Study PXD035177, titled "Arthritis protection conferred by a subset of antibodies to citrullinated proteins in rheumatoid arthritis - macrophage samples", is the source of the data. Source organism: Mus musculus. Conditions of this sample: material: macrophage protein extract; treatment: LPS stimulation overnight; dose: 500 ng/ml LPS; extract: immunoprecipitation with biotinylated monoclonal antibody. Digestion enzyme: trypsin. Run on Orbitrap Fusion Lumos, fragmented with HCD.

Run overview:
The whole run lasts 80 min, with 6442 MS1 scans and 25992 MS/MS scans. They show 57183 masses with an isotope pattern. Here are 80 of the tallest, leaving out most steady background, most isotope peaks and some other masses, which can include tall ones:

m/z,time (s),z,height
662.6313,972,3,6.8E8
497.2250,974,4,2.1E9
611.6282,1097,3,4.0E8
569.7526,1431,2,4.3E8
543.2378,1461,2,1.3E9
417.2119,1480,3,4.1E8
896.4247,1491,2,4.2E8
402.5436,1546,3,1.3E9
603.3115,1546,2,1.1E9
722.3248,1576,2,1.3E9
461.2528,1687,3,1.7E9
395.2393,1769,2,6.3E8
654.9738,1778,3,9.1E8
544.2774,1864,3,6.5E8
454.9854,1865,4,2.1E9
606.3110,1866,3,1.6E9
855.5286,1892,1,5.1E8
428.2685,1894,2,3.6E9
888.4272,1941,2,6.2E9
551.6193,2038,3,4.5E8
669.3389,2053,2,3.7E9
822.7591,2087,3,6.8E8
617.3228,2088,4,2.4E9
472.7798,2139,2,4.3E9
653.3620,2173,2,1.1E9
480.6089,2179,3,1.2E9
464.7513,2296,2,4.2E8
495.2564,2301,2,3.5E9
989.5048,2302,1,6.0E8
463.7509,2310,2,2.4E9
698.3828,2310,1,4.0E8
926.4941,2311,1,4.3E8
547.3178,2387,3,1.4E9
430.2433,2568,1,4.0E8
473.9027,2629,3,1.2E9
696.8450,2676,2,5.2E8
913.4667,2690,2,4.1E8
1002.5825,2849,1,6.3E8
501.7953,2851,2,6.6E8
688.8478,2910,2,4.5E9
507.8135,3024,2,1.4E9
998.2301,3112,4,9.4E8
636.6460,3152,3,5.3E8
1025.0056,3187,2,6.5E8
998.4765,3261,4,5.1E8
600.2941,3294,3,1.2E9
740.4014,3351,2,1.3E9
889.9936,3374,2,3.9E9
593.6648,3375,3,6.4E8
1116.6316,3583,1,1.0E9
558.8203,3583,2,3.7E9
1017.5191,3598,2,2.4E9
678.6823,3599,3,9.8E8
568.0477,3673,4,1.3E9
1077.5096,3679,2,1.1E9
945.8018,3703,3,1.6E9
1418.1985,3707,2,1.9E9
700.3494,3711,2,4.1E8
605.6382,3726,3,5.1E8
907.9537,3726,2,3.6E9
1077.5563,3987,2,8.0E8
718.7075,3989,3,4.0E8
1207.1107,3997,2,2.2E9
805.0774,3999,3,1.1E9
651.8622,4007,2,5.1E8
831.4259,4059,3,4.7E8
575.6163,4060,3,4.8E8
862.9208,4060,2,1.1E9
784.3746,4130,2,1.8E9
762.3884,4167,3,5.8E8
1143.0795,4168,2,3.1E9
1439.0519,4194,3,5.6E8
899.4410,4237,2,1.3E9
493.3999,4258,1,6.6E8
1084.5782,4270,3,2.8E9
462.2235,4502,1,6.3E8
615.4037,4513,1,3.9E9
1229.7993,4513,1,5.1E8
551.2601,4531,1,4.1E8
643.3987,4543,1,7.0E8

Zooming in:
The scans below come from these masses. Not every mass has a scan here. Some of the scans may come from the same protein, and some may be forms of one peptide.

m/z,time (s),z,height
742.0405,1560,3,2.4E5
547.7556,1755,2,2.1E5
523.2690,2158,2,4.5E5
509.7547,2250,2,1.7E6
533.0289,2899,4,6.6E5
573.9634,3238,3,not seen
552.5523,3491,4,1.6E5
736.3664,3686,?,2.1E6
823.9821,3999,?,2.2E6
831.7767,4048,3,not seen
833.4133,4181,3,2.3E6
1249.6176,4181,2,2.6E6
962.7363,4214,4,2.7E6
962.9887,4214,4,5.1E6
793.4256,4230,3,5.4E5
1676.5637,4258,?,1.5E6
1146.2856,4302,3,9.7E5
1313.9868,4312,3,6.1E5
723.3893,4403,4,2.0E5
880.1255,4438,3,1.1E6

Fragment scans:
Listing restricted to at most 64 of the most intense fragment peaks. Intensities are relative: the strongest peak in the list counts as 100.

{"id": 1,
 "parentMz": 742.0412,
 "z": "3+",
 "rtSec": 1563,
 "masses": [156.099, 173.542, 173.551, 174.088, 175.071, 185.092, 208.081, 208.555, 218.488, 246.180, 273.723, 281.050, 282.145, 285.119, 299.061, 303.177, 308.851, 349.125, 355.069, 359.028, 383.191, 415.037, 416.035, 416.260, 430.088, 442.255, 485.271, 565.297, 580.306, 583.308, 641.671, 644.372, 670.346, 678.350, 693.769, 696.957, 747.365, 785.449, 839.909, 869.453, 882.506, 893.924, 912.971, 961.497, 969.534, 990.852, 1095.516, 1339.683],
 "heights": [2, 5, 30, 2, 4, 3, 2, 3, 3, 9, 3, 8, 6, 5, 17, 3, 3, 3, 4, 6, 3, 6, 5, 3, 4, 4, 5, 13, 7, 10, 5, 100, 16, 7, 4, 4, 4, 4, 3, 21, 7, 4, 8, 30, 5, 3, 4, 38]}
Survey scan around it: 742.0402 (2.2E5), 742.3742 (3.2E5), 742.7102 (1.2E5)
Explained peaks: b2+ at 175.071 | y2+ at 246.180 | internal-PSP at 282.145 | b3-H2O+ at 285.119 | internal-PSPT at 383.191 | y9++ at 485.271 | internal-PSPTTV at 583.308 | y13++ at 670.346 | y7+ at 785.449 | y17++ at 869.453 | y8+ at 882.506 | y18++ at 912.971 | y19++ at 961.497 | y9+ at 969.534 | y13+ at 1339.683
Ranked matches: {"SSQPSPTTVPASDSPPAKQDVK": 0.90}

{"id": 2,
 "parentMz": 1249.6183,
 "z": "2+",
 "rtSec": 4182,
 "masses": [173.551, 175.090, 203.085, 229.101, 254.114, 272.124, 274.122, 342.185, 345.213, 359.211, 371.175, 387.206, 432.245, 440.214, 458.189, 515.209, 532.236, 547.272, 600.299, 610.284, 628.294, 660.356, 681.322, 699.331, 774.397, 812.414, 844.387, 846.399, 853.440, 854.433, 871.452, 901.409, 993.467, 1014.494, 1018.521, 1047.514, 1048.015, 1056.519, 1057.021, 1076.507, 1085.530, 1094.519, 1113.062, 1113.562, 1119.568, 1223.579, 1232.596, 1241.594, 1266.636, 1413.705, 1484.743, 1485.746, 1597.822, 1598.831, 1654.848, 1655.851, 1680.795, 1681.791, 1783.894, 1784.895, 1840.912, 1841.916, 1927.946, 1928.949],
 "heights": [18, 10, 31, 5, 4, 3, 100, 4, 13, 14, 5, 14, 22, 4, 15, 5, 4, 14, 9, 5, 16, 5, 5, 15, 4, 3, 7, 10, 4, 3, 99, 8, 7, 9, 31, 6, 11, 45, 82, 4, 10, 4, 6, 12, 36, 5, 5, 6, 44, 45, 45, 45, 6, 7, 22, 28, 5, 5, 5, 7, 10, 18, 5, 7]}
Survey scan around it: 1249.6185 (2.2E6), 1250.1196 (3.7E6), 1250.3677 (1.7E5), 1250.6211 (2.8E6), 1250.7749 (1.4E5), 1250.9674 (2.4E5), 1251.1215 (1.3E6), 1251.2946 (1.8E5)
Explained peaks: a2+ at 175.090 | b2+ at 203.085 | internal-PSS-H2O at 254.114 | internal-PSS at 272.124 | b3+ at 274.122 | y3+ at 345.213 | a4+ at 359.211 | b4+ at 387.206 | y4+ at 432.245 | internal-PNID at 440.214 | internal-PSSGE at 458.189 | internal-PSSGEG at 515.209 | y5+ at 547.272 | y6+ at 660.356 | y7+ at 774.397 | b9+ at 844.387 | y8-H2O+ at 853.440 | y8-NH3+ at 854.433 | y8+ at 871.452 | b10+ at 901.409 | b11+ at 1014.494 | y9+ at 1018.521 | y20-H2O++ at 1047.514 | y20-H2O++ M+1 at 1048.015 | y20++ at 1056.519 | y20++ M+1 at 1057.021 | b12+ at 1085.530 | y21++ at 1113.062 | y21++ M+1 at 1113.562 | y10+ at 1119.568 | b13+ at 1232.596 | y11+ at 1266.636 | y12+ at 1413.705 | y13+ at 1484.743 | y13+ M+1 at 1485.746 | y14+ at 1597.822 | y14+ M+1 at 1598.831 | y15+ at 1654.848 | y15+ M+1 at 1655.851 | y16+ at 1783.894 | y16+ M+1 at 1784.895 | y17+ at 1840.912 | y17+ M+1 at 1841.916 | y18+ at 1927.946 | y18+ M+1 at 1928.949
Ranked matches: {"AMALPSSGEGLAFFTFPNIDSPTK": 0.99}

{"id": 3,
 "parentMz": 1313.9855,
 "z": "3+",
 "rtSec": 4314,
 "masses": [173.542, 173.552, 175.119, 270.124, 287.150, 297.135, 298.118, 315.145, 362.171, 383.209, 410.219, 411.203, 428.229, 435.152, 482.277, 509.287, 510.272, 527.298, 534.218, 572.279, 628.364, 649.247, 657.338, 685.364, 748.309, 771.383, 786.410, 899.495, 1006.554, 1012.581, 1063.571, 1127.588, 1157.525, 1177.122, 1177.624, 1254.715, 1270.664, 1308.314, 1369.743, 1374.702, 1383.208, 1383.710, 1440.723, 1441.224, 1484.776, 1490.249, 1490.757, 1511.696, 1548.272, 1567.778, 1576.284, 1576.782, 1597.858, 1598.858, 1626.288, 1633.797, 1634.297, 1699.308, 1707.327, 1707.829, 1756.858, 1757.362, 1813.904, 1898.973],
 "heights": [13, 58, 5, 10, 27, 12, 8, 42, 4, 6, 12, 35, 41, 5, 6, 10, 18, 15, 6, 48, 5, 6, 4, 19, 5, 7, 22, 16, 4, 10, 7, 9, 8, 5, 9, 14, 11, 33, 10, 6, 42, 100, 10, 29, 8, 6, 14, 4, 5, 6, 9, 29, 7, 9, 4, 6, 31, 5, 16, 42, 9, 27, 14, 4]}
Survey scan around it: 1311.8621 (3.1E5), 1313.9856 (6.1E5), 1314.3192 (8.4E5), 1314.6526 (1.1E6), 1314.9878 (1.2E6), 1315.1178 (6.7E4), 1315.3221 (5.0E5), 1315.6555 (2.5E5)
Explained peaks: y1+ at 175.119 | a2+ at 287.150 | b2-H2O+ at 297.135 | b2-NH3+ at 298.118 | b2+ at 315.145 | internal-VFD at 362.171 | b3-H2O+ at 410.219 | b3-NH3+ at 411.203 | b3+ at 428.229 | internal-FDGD at 435.152 | b4-H2O+ at 509.287 | b4-NH3+ at 510.272 | b4+ at 527.298 | y5+ at 572.279 | b5-NH3+ at 657.338 | y6+ at 685.364 | b6-H2O+ at 771.383 | y7+ at 786.410 | y8+ at 899.495 | y9+ at 1012.581 | y20++ at 1127.588 | b10-H2O+ at 1157.525 | y21++ at 1177.122 | y21++ M+1 at 1177.624 | y11+ at 1254.715 | parent-NH3+++ at 1308.314 | y12+ at 1369.743 | y24-NH3++ at 1374.702 | y24++ at 1383.208 | y24++ M+1 at 1383.710 | y25++ at 1440.723 | y25++ M+1 at 1441.224 | y13+ at 1484.776 | y26++ at 1490.249 | y26++ M+1 at 1490.757 | y28-NH3++ at 1567.778 | y28++ at 1576.284 | y28++ M+1 at 1576.782 | y14+ at 1597.858 | y14+ M+1 at 1598.858 | y29++ at 1633.797 | y30++ at 1707.327 | y30++ M+1 at 1707.829 | y31++ at 1756.858 | y31++ M+1 at 1757.362
Ranked matches: {"QWIVFDGDVDPEWVENLNSVLDDNKLLTLPNGER": 0.99}

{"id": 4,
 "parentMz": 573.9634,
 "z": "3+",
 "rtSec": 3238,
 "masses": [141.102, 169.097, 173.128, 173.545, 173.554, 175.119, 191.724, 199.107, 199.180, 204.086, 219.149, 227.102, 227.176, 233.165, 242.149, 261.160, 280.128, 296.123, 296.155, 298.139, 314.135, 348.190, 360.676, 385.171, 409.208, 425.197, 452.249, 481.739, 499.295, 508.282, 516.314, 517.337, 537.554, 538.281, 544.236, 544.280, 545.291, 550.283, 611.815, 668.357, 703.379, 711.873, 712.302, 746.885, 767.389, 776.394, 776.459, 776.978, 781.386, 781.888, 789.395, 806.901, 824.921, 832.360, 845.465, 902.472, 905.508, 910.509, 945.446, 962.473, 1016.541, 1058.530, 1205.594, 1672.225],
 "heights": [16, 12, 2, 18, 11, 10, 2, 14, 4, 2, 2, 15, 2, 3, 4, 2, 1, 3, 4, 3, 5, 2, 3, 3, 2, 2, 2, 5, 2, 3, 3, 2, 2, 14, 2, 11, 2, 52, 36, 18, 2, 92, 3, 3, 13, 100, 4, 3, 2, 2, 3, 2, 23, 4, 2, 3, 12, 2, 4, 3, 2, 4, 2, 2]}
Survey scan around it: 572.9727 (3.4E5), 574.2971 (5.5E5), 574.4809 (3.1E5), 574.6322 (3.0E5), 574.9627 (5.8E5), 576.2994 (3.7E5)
Explained peaks: a2+ at 141.102 | b2+ at 169.097 | y1+ at 175.119 | internal-PE-CO at 199.107 | internal-LL-CO at 199.180 | internal-PE at 227.102 | internal-LL at 227.176 | internal-LF-CO at 233.165 | internal-LF at 261.160 | b3-H2O+ at 280.128 | internal-PES-H2O at 296.123 | y4++ at 296.155 | b3+ at 298.139 | internal-PES at 314.135 | internal-SLF at 348.190 | y5++ at 360.676 | b4+ at 385.171 | y6++ at 425.197 | y7++ at 481.739 | y8++ at 538.281 | y13+++ at 550.283 | y9++ at 611.815 | y10++ at 668.357 | y11++ at 711.873 | y12-H2O++ at 767.389 | y12++ at 776.394 | y13++ at 824.921 | y6-NH3+ at 832.360 | y7-NH3+ at 945.446 | y7+ at 962.473 | y8-NH3+ at 1058.530 | y9-NH3+ at 1205.594
Ranked matches: {"APESLFLLEEMRER": 0.99}

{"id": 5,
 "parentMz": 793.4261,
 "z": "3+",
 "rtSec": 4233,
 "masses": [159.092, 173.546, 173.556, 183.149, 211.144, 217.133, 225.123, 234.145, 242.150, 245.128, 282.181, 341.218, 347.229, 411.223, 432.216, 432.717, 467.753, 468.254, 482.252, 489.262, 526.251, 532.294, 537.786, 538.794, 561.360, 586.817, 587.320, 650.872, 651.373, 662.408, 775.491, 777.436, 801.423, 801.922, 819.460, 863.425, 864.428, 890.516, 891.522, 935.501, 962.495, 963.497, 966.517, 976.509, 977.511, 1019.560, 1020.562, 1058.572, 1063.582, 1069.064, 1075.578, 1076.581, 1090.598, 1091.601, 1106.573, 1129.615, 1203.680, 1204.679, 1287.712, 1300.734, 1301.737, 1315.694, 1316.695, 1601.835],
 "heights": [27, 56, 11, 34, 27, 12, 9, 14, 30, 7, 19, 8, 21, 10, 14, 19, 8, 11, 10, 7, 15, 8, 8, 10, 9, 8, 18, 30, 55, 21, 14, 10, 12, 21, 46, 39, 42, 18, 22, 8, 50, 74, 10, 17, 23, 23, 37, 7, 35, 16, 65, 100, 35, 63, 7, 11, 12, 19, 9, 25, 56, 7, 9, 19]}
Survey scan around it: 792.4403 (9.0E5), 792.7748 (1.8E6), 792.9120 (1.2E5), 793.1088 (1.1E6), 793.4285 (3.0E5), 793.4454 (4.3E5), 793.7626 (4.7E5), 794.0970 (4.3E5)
Explained peaks: imm W at 159.092 | b2-NH3+ at 225.123 | b2+ at 242.150 | b3+ at 341.218 | y3+ at 347.229 | y9++ at 532.294 | b6+ at 777.436 | y14++ at 801.423 | y14++ M+1 at 801.922 | y7+ at 819.460 | y9+ at 1063.582 | y18++ at 1069.064 | b10+ at 1129.615 | b11+ at 1315.694 | b11+ M+1 at 1316.695 | y14+ at 1601.835
Ranked matches: {"LQVLWHPPASWPFPDIFSLK": 0.90}
Likely co-fragmented peptide: VPTAHLEDVLPLAEDITTILSK (3+, m/z 792.44): y2+ at 234.145 | y5+ at 561.360 | y6+ at 662.408 | y7+ at 775.491 | b8+ at 863.425 | y8+ at 890.516 | b9+ at 962.495 | y9+ at 1019.560 | b10+ at 1075.578 | y10+ at 1090.598 | y11+ at 1203.680 | y12+ at 1300.734

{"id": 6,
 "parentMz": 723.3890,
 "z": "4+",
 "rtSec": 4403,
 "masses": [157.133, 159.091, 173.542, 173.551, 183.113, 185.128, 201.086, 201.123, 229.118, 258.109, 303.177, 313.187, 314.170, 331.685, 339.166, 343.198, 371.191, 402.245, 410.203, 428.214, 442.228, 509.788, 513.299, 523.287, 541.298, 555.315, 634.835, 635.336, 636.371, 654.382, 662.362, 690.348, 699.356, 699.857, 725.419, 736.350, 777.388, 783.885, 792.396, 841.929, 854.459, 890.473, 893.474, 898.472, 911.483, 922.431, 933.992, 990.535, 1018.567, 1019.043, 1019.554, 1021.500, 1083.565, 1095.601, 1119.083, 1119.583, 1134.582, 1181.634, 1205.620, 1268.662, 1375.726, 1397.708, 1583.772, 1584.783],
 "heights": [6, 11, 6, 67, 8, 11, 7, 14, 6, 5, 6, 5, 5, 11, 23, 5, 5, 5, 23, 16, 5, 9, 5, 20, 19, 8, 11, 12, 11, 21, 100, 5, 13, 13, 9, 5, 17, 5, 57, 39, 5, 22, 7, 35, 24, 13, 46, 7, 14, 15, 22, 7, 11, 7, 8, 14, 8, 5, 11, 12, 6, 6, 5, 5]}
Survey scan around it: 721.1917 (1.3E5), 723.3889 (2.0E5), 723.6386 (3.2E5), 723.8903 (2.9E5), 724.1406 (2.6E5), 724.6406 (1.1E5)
Explained peaks: internal-AL-CO at 157.133 | imm W at 159.091 | internal-AL at 185.128 | internal-AE at 201.086 | a2+ at 201.123 | b2+ at 229.118 | internal-AEG at 258.109 | y2+ at 303.177 | internal-QAL at 313.187 | internal-IAE at 314.170 | y5++ at 331.685 | b3-H2O+ at 339.166 | internal-IAEG at 371.191 | y3+ at 402.245 | b4-H2O+ at 410.203 | b4+ at 428.214 | y8++ at 509.788 | a5+ at 513.299 | b5-H2O+ at 523.287 | b5+ at 541.298 | y10++ at 634.835 | y10++ M+1 at 635.336 | b6-H2O+ at 636.371 | b6+ at 654.382 | y5+ at 662.362 | y11-H2O++ at 690.348 | y11++ at 699.356 | y11++ M+1 at 699.857 | b7+ at 725.419 | y6+ at 777.388 | y12-NH3++ at 783.885 | y12++ at 792.396 | y13++ at 841.929 | b8+ at 854.459 | y7+ at 890.473 | b9-H2O+ at 893.474 | y14++ at 898.472 | b9+ at 911.483 | y15++ at 933.992 | y16++ at 990.535 | y8+ at 1018.567 | y17++ at 1019.043 | y18++ at 1083.565 | b11+ at 1095.601 | y19++ at 1119.083 | y19++ M+1 at 1119.583 | y9+ at 1181.634 | y10+ at 1268.662 | y11+ at 1397.708 | y12+ at 1583.772 | y12+ M+1 at 1584.783
Ranked matches: {"EVQALIAEGIALVWESYKLDPYVQR": 0.99}

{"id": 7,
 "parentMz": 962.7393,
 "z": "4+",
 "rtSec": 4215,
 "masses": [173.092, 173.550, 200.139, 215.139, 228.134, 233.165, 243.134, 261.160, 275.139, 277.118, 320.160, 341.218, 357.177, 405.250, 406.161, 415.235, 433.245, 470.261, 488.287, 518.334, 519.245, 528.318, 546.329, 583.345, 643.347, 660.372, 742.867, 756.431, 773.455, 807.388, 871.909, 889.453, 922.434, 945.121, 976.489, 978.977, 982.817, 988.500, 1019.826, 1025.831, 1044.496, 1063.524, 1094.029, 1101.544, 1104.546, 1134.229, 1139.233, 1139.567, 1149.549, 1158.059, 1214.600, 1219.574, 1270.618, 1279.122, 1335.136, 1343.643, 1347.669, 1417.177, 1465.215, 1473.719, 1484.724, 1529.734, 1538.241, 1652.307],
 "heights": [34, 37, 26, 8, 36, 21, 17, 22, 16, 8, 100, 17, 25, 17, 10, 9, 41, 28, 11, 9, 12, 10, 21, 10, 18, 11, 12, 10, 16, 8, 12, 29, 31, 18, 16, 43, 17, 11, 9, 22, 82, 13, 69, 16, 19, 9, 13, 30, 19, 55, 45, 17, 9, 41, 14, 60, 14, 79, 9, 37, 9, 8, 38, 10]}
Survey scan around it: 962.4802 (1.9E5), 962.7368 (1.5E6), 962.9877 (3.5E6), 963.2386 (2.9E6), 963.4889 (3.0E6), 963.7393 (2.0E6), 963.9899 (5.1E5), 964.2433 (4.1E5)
Explained peaks: b2+ at 173.092 | internal-LN-CO at 200.139 | internal-LT at 215.139 | internal-LN at 228.134 | internal-FL-CO at 233.165 | internal-IE at 243.134 | internal-FL at 261.160 | internal-FE at 277.118 | b3+ at 320.160 | internal-LLN at 341.218 | internal-NIE at 357.177 | a4+ at 405.250 | internal-FEE at 406.161 | b4-H2O+ at 415.235 | b4+ at 433.245 | internal-LNIE at 470.261 | internal-FLLN at 488.287 | a5+ at 518.334 | internal-ELFE at 519.245 | b5-H2O+ at 528.318 | b5+ at 546.329 | b6-NH3+ at 643.347 | b6+ at 660.372 | y13++ at 742.867 | b7-NH3+ at 756.431 | b7+ at 773.455 | y14++ at 807.388 | y15++ at 871.909 | y8+ at 889.453 | y16++ at 922.434 | y24+++ at 945.121 | y9+ at 976.489 | y17++ at 978.977 | y25+++ at 982.817 | y26+++ at 1025.831 | y18++ at 1044.496 | y27+++ at 1063.524 | y19++ at 1094.029 | y28+++ at 1101.544 | y10+ at 1104.546 | y29+++ at 1139.233 | y29+++ M+1 at 1139.567 | y20-NH3++ at 1149.549 | y20++ at 1158.059 | y21++ at 1214.600 | y11+ at 1219.574 | y22-NH3++ at 1270.618 | y22++ at 1279.122 | y23-NH3++ at 1335.136 | y23++ at 1343.643 | y12+ at 1347.669 | y24++ at 1417.177 | y25-NH3++ at 1465.215 | y25++ at 1473.719 | y13+ at 1484.724 | y26-NH3++ at 1529.734 | y26++ at 1538.241
Ranked matches: {"TAFLLNIELFEELQVMLTEEHKDQSPSQMASLR": 0.99}

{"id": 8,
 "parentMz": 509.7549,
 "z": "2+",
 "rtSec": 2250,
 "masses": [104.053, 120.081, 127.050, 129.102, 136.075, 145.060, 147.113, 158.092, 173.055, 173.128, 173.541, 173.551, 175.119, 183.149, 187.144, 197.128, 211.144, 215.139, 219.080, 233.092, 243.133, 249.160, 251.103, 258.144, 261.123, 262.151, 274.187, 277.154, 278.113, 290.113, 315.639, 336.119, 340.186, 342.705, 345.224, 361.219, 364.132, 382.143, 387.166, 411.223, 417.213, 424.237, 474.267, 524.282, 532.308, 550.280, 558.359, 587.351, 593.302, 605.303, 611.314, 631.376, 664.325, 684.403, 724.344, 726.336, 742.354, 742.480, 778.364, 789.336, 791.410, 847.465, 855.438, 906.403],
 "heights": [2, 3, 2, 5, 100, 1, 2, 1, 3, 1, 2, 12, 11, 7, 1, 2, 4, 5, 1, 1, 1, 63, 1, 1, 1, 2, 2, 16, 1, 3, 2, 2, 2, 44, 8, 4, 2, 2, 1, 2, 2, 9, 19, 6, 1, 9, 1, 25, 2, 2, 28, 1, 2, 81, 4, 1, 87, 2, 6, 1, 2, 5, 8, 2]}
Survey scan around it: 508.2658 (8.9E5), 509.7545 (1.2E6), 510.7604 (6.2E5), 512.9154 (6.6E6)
Explained peaks: imm M at 104.053 | imm Y at 136.075 | y1-NH3+ at 158.092 | y1+ at 175.119 | internal-MS at 219.080 | internal-SY-H2O at 233.092 | a2+ at 249.160 | internal-SY at 251.103 | y2+ at 262.151 | b2+ at 277.154 | y3+ at 361.219 | internal-MSY-H2O at 364.132 | internal-MSY at 382.143 | y4+ at 524.282 | y5-H2O+ at 593.302 | y5+ at 611.314 | y6-H2O+ at 724.344 | y6+ at 742.354 | y7+ at 855.438
Ranked matches: {"YIMSYVSR": 0.99}
Likely co-fragmented peptide: GDYPLEAVR (2+, m/z 510.26): b2+ at 173.055 | y2+ at 274.187 | b3+ at 336.119 | y3+ at 345.224 | y4+ at 474.267 | y5+ at 587.351 | y6+ at 684.403 | y7+ at 847.465

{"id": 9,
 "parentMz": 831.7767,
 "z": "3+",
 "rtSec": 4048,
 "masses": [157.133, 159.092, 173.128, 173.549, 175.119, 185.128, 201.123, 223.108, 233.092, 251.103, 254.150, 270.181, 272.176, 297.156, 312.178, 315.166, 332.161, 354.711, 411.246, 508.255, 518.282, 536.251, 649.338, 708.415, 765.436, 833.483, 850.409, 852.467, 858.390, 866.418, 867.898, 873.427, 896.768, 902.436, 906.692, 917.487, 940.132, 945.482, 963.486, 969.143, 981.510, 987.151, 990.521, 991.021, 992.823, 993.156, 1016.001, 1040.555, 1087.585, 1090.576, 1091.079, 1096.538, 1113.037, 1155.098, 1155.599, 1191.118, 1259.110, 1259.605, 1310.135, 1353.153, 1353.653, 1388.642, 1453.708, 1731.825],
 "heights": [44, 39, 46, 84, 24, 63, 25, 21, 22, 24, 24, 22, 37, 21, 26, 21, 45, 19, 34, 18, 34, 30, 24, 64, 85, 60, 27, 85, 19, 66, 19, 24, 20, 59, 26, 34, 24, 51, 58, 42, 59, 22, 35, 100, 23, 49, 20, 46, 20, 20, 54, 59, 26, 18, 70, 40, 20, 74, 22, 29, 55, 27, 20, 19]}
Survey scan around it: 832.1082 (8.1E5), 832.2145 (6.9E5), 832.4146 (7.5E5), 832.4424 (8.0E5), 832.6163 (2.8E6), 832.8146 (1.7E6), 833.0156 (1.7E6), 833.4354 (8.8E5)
Explained peaks: a2+ at 157.133 | b2+ at 185.128 | y4+ at 518.282 | y16-H2O++ at 981.510 | y16++ at 990.521 | y9+ at 1087.585 | y18++ at 1090.576 | y19++ at 1155.098
Ranked matches: {"LAETVFNFQEKVDDLLIIEEK": 0.90}

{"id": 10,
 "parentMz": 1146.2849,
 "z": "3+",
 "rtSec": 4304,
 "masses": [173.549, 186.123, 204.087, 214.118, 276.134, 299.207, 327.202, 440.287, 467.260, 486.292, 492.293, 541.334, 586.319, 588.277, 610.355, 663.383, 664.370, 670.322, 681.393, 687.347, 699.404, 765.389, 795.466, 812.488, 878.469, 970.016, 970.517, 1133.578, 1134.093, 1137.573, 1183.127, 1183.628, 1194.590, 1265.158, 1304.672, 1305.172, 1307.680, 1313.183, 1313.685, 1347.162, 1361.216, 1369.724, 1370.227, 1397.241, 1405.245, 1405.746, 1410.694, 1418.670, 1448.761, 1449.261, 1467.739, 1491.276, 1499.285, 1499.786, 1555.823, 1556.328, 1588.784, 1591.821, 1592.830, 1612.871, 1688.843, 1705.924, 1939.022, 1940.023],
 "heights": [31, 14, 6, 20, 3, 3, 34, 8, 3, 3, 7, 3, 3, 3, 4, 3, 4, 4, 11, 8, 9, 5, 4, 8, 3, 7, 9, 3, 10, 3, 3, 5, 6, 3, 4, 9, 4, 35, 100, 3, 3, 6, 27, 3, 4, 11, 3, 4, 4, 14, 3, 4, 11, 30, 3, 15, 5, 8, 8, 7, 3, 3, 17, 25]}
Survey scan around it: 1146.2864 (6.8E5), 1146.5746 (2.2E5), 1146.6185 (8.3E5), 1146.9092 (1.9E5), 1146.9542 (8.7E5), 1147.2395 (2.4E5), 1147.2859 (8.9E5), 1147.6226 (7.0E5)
Explained peaks: a2+ at 186.123 | b2+ at 214.118 | a3+ at 299.207 | b3+ at 327.202 | b4+ at 440.287 | y4+ at 492.293 | b5+ at 541.334 | internal-PYVNN at 588.277 | b6-H2O+ at 610.355 | b7-H2O+ at 681.393 | internal-PYVNNV at 687.347 | b7+ at 699.404 | y7+ at 765.389 | b8-NH3+ at 795.466 | b8+ at 812.488 | y8+ at 878.469 | y18++ at 970.016 | y18++ M+1 at 970.517 | y10+ at 1137.573 | y22++ at 1183.127 | y22++ M+1 at 1183.628 | y11+ at 1194.590 | y24-NH3++ at 1304.672 | y24-NH3++ M+1 at 1305.172 | y12+ at 1307.680 | y24++ at 1313.183 | y24++ M+1 at 1313.685 | y25-NH3++ at 1361.216 | y25++ at 1369.724 | y26++ at 1405.245 | y26++ M+1 at 1405.746 | y27++ at 1448.761 | y27++ M+1 at 1449.261 | y28++ at 1499.285 | y28++ M+1 at 1499.786 | y29++ at 1555.823 | y15+ at 1591.821 | y15+ M+1 at 1592.830 | y18+ at 1939.022 | y18+ M+1 at 1940.023
Ranked matches: {"NVLITSALPYVNNVPHLGNIIGC[Carbamidomethyl]VLSADVFAR": 0.99}

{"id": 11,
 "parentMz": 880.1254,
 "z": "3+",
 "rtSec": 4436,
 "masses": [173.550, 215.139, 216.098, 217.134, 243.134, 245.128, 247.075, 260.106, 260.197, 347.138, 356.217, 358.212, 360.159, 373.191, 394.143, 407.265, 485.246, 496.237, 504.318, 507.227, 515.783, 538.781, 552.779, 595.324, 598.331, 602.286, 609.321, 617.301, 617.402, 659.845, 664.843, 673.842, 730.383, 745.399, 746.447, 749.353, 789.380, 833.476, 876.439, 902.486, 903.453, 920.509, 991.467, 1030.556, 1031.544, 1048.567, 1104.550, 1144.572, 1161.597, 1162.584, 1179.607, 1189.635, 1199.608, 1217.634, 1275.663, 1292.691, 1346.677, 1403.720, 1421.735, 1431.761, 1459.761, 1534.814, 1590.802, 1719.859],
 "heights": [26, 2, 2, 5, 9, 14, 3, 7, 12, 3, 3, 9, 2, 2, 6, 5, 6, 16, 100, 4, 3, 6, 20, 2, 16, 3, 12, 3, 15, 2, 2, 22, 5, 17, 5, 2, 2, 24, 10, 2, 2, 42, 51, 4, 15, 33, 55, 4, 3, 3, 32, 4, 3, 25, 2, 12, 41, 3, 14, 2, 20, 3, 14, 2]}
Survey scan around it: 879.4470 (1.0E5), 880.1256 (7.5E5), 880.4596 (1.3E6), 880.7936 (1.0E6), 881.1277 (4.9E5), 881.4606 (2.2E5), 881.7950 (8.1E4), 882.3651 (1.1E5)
Explained peaks: internal-IE-CO at 215.139 | internal-QS at 216.098 | internal-PF-CO at 217.134 | internal-IE at 243.134 | internal-PF at 245.128 | internal-MD at 247.075 | internal-MQ at 260.106 | y2+ at 260.197 | internal-MQS at 347.138 | internal-LIE at 356.217 | internal-LPF at 358.212 | internal-MDL at 360.159 | internal-LMQ at 373.191 | internal-FMD at 394.143 | y3+ at 407.265 | b4+ at 485.246 | b8++ at 496.237 | y4+ at 504.318 | internal-LFMD at 507.227 | y9-H2O++ at 515.783 | b9++ at 552.779 | b5+ at 598.331 | b10++ at 609.321 | y5+ at 617.402 | b11-H2O++ at 664.843 | b11++ at 673.842 | b12++ at 730.383 | b6+ at 745.399 | y6+ at 746.447 | y7+ at 833.476 | b7+ at 876.439 | b15++ at 903.453 | y8+ at 920.509 | b8+ at 991.467 | y9-H2O+ at 1030.556 | y9-NH3+ at 1031.544 | y9+ at 1048.567 | b9+ at 1104.550 | y10-H2O+ at 1161.597 | y10-NH3+ at 1162.584 | y10+ at 1179.607 | a10+ at 1189.635 | b10+ at 1217.634 | y11-NH3+ at 1275.663 | y11+ at 1292.691 | b11+ at 1346.677 | y12-H2O+ at 1403.720 | y12+ at 1421.735 | a12+ at 1431.761 | b12+ at 1459.761 | y13+ at 1534.814 | b13+ at 1590.802
Ranked matches: {"NRDVLFMDLIELMQSSELPFIK": 0.99}

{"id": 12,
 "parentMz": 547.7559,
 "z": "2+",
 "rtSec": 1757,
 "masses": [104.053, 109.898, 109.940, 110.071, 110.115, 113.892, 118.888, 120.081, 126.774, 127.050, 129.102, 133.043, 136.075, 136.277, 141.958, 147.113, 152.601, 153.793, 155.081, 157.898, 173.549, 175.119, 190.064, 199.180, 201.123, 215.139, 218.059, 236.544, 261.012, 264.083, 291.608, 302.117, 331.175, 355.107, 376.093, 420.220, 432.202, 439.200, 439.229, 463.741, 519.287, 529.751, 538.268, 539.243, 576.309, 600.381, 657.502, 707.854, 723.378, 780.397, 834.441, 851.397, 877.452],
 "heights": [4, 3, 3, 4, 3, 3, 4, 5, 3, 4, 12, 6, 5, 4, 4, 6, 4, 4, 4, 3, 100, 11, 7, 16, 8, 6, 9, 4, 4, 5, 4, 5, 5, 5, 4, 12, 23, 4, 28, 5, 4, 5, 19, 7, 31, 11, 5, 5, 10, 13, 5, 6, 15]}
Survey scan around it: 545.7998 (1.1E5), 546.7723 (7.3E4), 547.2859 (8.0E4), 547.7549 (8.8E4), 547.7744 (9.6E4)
Explained peaks: imm F at 120.081 | a1+ at 133.043 | y1+ at 175.119 | a2+ at 190.064 | b2+ at 218.059 | y3-H2O+ at 331.175 | y4+ at 420.220 | y9++ at 439.229 | y5+ at 519.287 | parent-NH3++ at 539.243 | y6+ at 576.309 | y7+ at 723.378 | y8+ at 780.397 | y9+ at 877.452
Ranked matches: {"C[Carbamidomethyl]GPGFGVASSR": 0.99}

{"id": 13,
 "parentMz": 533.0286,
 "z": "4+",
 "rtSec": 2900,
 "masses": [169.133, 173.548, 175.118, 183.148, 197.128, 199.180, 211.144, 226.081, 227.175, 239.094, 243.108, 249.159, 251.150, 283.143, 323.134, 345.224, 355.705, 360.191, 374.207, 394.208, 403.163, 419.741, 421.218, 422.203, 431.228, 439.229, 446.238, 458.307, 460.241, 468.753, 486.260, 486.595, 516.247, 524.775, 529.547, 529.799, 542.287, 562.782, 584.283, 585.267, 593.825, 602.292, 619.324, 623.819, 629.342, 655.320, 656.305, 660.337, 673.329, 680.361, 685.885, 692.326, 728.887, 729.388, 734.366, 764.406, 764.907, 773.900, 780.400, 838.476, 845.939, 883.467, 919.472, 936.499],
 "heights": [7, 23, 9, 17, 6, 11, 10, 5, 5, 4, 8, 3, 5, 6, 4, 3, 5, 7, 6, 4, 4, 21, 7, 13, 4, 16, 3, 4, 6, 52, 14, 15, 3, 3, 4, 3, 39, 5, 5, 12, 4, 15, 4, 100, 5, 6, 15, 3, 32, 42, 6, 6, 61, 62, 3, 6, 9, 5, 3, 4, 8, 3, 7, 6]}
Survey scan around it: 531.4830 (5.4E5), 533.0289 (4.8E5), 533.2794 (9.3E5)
Explained peaks: internal-PV-CO at 169.133 | y1+ at 175.118 | internal-PL-CO at 183.148 | internal-PV at 197.128 | internal-PL at 211.144 | b2-NH3+ at 226.081 | b2+ at 243.108 | internal-LH at 251.150 | b3-NH3+ at 323.134 | y5++ at 355.705 | internal-PVY at 360.191 | internal-PLY at 374.207 | b4-H2O+ at 421.218 | b4-NH3+ at 422.203 | internal-PVYA at 431.228 | b4+ at 439.229 | y7-NH3++ at 460.241 | y7++ at 468.753 | y11+++ at 486.260 | y11+++ M+1 at 486.595 | y8++ at 542.287 | b5-H2O+ at 584.283 | b5-NH3+ at 585.267 | b5+ at 602.292 | y9++ at 623.819 | b6-H2O+ at 655.320 | b6-NH3+ at 656.305 | b6+ at 673.329 | y10++ at 680.361 | y11++ at 728.887 | y11++ M+1 at 729.388 | y12++ at 764.406 | y12++ M+1 at 764.907 | y13++ at 845.939 | b8+ at 883.467 | y7-NH3+ at 919.472 | y7+ at 936.499
Ranked matches: {"QNPVYAPLYFPEELHRR": 0.99}

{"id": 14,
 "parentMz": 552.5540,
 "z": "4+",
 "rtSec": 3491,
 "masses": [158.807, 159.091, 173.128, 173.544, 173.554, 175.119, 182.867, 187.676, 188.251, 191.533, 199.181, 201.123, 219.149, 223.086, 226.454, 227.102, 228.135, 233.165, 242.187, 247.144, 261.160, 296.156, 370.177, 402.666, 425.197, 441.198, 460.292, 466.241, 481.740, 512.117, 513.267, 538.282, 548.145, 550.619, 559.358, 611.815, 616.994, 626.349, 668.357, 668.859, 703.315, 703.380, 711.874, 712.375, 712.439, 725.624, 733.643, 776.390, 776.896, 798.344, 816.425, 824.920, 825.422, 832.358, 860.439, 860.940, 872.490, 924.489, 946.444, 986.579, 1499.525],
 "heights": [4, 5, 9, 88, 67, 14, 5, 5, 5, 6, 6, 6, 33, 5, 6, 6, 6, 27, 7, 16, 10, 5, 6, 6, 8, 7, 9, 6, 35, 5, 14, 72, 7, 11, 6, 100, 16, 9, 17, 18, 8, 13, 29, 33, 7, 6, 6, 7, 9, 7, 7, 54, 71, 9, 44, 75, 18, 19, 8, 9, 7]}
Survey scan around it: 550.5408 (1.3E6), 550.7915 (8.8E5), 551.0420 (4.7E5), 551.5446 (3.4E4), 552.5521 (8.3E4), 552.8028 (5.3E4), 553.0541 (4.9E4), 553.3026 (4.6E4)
Compared with scan 4, this peptide measures about 487.32 Da heavier. Shared peaks include that scan's y6++, y7++, y8++, y9++, y10++, y11++, y12++ and y13++. Shifted by that mass: that scan's b4+ to 872.490 (b8+ here).
Explained peaks: internal-SL-CO at 173.128 | y1+ at 175.119 | internal-SL at 201.123 | a2+ at 219.149 | internal-PE at 227.102 | internal-FI-CO at 233.165 | internal-IK at 242.187 | b2+ at 247.144 | internal-FI at 261.160 | y4++ at 296.156 | y6++ at 425.197 | internal-FIKA at 460.292 | y7++ at 481.740 | y8++ at 538.282 | b5+ at 559.358 | y9++ at 611.815 | y10++ at 668.357 | y10++ M+1 at 668.859 | y5-NH3+ at 703.315 | y17+++ at 703.380 | y11++ at 711.874 | y11++ M+1 at 712.375 | y12++ at 776.390 | y12++ M+1 at 776.896 | y13++ at 824.920 | y13++ M+1 at 825.422 | y6-NH3+ at 832.358 | y14++ at 860.439 | y14++ M+1 at 860.940 | b8+ at 872.490 | y15++ at 924.489
Ranked matches: {"VFIKAPESLFLLEEMRER": 0.99}

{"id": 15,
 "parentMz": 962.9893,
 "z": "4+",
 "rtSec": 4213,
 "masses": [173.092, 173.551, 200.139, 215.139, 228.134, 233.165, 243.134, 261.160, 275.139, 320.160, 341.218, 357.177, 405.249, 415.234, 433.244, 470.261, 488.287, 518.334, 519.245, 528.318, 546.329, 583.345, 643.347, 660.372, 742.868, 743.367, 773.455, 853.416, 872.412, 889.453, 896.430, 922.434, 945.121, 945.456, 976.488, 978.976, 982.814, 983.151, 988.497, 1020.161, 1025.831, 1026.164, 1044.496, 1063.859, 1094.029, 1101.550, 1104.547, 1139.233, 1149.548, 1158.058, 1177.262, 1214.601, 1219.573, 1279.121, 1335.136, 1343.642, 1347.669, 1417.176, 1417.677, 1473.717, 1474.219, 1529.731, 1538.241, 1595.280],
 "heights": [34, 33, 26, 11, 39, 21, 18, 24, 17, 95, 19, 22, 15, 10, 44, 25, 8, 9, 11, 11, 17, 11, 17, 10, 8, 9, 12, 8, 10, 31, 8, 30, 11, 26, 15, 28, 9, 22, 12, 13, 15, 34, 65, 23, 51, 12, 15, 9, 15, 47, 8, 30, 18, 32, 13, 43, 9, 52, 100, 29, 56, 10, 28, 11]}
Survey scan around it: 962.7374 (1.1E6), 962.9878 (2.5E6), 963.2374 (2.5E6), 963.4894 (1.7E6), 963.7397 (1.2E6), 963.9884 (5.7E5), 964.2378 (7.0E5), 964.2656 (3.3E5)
Explained peaks: b2+ at 173.092 | internal-LN-CO at 200.139 | internal-LT at 215.139 | internal-LN at 228.134 | internal-FL-CO at 233.165 | internal-IE at 243.134 | internal-FL at 261.160 | b3+ at 320.160 | internal-LLN at 341.218 | internal-NIE at 357.177 | a4+ at 405.249 | b4-H2O+ at 415.234 | b4+ at 433.244 | internal-LNIE at 470.261 | internal-FLLN at 488.287 | a5+ at 518.334 | internal-ELFE at 519.245 | b5-H2O+ at 528.318 | b5+ at 546.329 | b6-NH3+ at 643.347 | b6+ at 660.372 | y13++ at 742.868 | y13++ M+1 at 743.367 | b7+ at 773.455 | y8+ at 889.453 | y16++ at 922.434 | y24+++ at 945.121 | y24+++ M+1 at 945.456 | y9+ at 976.488 | y17++ at 978.976 | y25+++ at 982.814 | y25+++ M+1 at 983.151 | y26+++ at 1025.831 | y26+++ M+1 at 1026.164 | y18++ at 1044.496 | y19++ at 1094.029 | y10+ at 1104.547 | y29+++ at 1139.233 | y20-NH3++ at 1149.548 | y20++ at 1158.058 | y21++ at 1214.601 | y11+ at 1219.573 | y22++ at 1279.121 | y23-NH3++ at 1335.136 | y23++ at 1343.642 | y12+ at 1347.669 | y24++ at 1417.176 | y24++ M+1 at 1417.677 | y25++ at 1473.717 | y25++ M+1 at 1474.219 | y26-NH3++ at 1529.731 | y26++ at 1538.241
Ranked matches: {"TAFLLNIELFEELQVMLTEEHKDQSPSQMASLR with an M+1 precursor": 0.99}

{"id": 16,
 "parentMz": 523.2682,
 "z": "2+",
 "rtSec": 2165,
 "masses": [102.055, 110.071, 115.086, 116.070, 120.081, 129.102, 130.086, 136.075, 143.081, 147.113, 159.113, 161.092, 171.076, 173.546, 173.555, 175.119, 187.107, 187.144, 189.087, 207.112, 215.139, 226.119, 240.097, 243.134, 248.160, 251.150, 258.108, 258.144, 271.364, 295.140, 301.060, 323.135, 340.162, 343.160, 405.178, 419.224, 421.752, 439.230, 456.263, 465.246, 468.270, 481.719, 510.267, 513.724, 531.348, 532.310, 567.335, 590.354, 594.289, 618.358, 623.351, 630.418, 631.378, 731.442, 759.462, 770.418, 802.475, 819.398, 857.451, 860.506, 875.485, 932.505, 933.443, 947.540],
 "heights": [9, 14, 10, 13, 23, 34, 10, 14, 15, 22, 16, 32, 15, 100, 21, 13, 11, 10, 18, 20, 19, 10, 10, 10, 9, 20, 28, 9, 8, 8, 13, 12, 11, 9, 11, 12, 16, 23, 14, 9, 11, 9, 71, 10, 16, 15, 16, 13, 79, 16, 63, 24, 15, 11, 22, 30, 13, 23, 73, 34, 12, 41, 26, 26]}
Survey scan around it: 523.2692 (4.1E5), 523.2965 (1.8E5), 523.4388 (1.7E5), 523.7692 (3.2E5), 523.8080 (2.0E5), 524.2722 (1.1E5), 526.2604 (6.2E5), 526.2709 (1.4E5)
Explained peaks: imm F at 120.081 | imm Y at 136.075 | a2+ at 161.092 | b2-H2O+ at 171.076 | y1+ at 175.119 | b2+ at 189.087 | b3-H2O+ at 258.108 | b4-H2O+ at 405.178 | y3+ at 439.230 | y4+ at 510.267 | y5+ at 623.351 | y6+ at 770.418 | y7+ at 857.451
Ranked matches: {"STSFIATYR": 0.99}

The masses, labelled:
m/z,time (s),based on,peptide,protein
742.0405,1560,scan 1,SSQPSPTTVPASDSPPAKQDVK,Map7d1
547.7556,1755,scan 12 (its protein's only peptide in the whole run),C[Carbamidomethyl]GPGFGVASSR,Tnfrsf1b (rests on one peptide)
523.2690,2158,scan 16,STSFIATYR,Ebi3
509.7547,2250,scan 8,YIMSYVSR,Myo1e
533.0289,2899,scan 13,QNPVYAPLYFPEELHRR,Hmox1
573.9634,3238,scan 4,APESLFLLEEMRER,Myo1e
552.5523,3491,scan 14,VFIKAPESLFLLEEMRER,Myo1e
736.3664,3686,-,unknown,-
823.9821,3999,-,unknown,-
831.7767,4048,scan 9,LAETVFNFQEKVDDLLIIEEK,Dync1h1
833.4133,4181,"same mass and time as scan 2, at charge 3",AMALPSSGEGLAFFTFPNIDSPTK,Hmox1
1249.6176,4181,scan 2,AMALPSSGEGLAFFTFPNIDSPTK,Hmox1
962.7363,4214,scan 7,TAFLLNIELFEELQVMLTEEHKDQSPSQMASLR,Hmox1
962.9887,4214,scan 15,TAFLLNIELFEELQVMLTEEHKDQSPSQMASLR with an M+1 precursor,Hmox1
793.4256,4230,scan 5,LQVLWHPPASWPFPDIFSLK,Ebi3
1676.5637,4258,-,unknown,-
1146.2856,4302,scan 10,NVLITSALPYVNNVPHLGNIIGC[Carbamidomethyl]VLSADVFAR,Mars1
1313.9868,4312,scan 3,QWIVFDGDVDPEWVENLNSVLDDNKLLTLPNGER,Dync1h1
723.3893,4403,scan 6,EVQALIAEGIALVWESYKLDPYVQR,Dync1h1
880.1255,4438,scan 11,NRDVLFMDLIELMQSSELPFIK,Myo1e

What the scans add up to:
- Scans 2, 7, 13 and 15: 3 peptides of Heme oxygenase 1 (Hmox1, P14901). These scans cover residues 70-86, 154-177 and 205-237 of its 289 residues.
- Scans 3, 6 and 9: 3 peptides of Cytoplasmic dynein 1 heavy chain 1 (Dync1h1, Q9JHU4). These scans cover residues 809-854 and 2297-2330 of its 4644 residues.
- Scans 4, 8, 11 and 14: 4 peptides of Unconventional myosin-Ie (Myo1e, E9Q634). These scans cover residues 124-131, 522-543 and 676-693 of its 1107 residues.
- Scans 5 and 16: 2 peptides of Interleukin-27 subunit beta (Ebi3, O35228). These scans cover residues 58-66 and 143-162 of its 228 residues.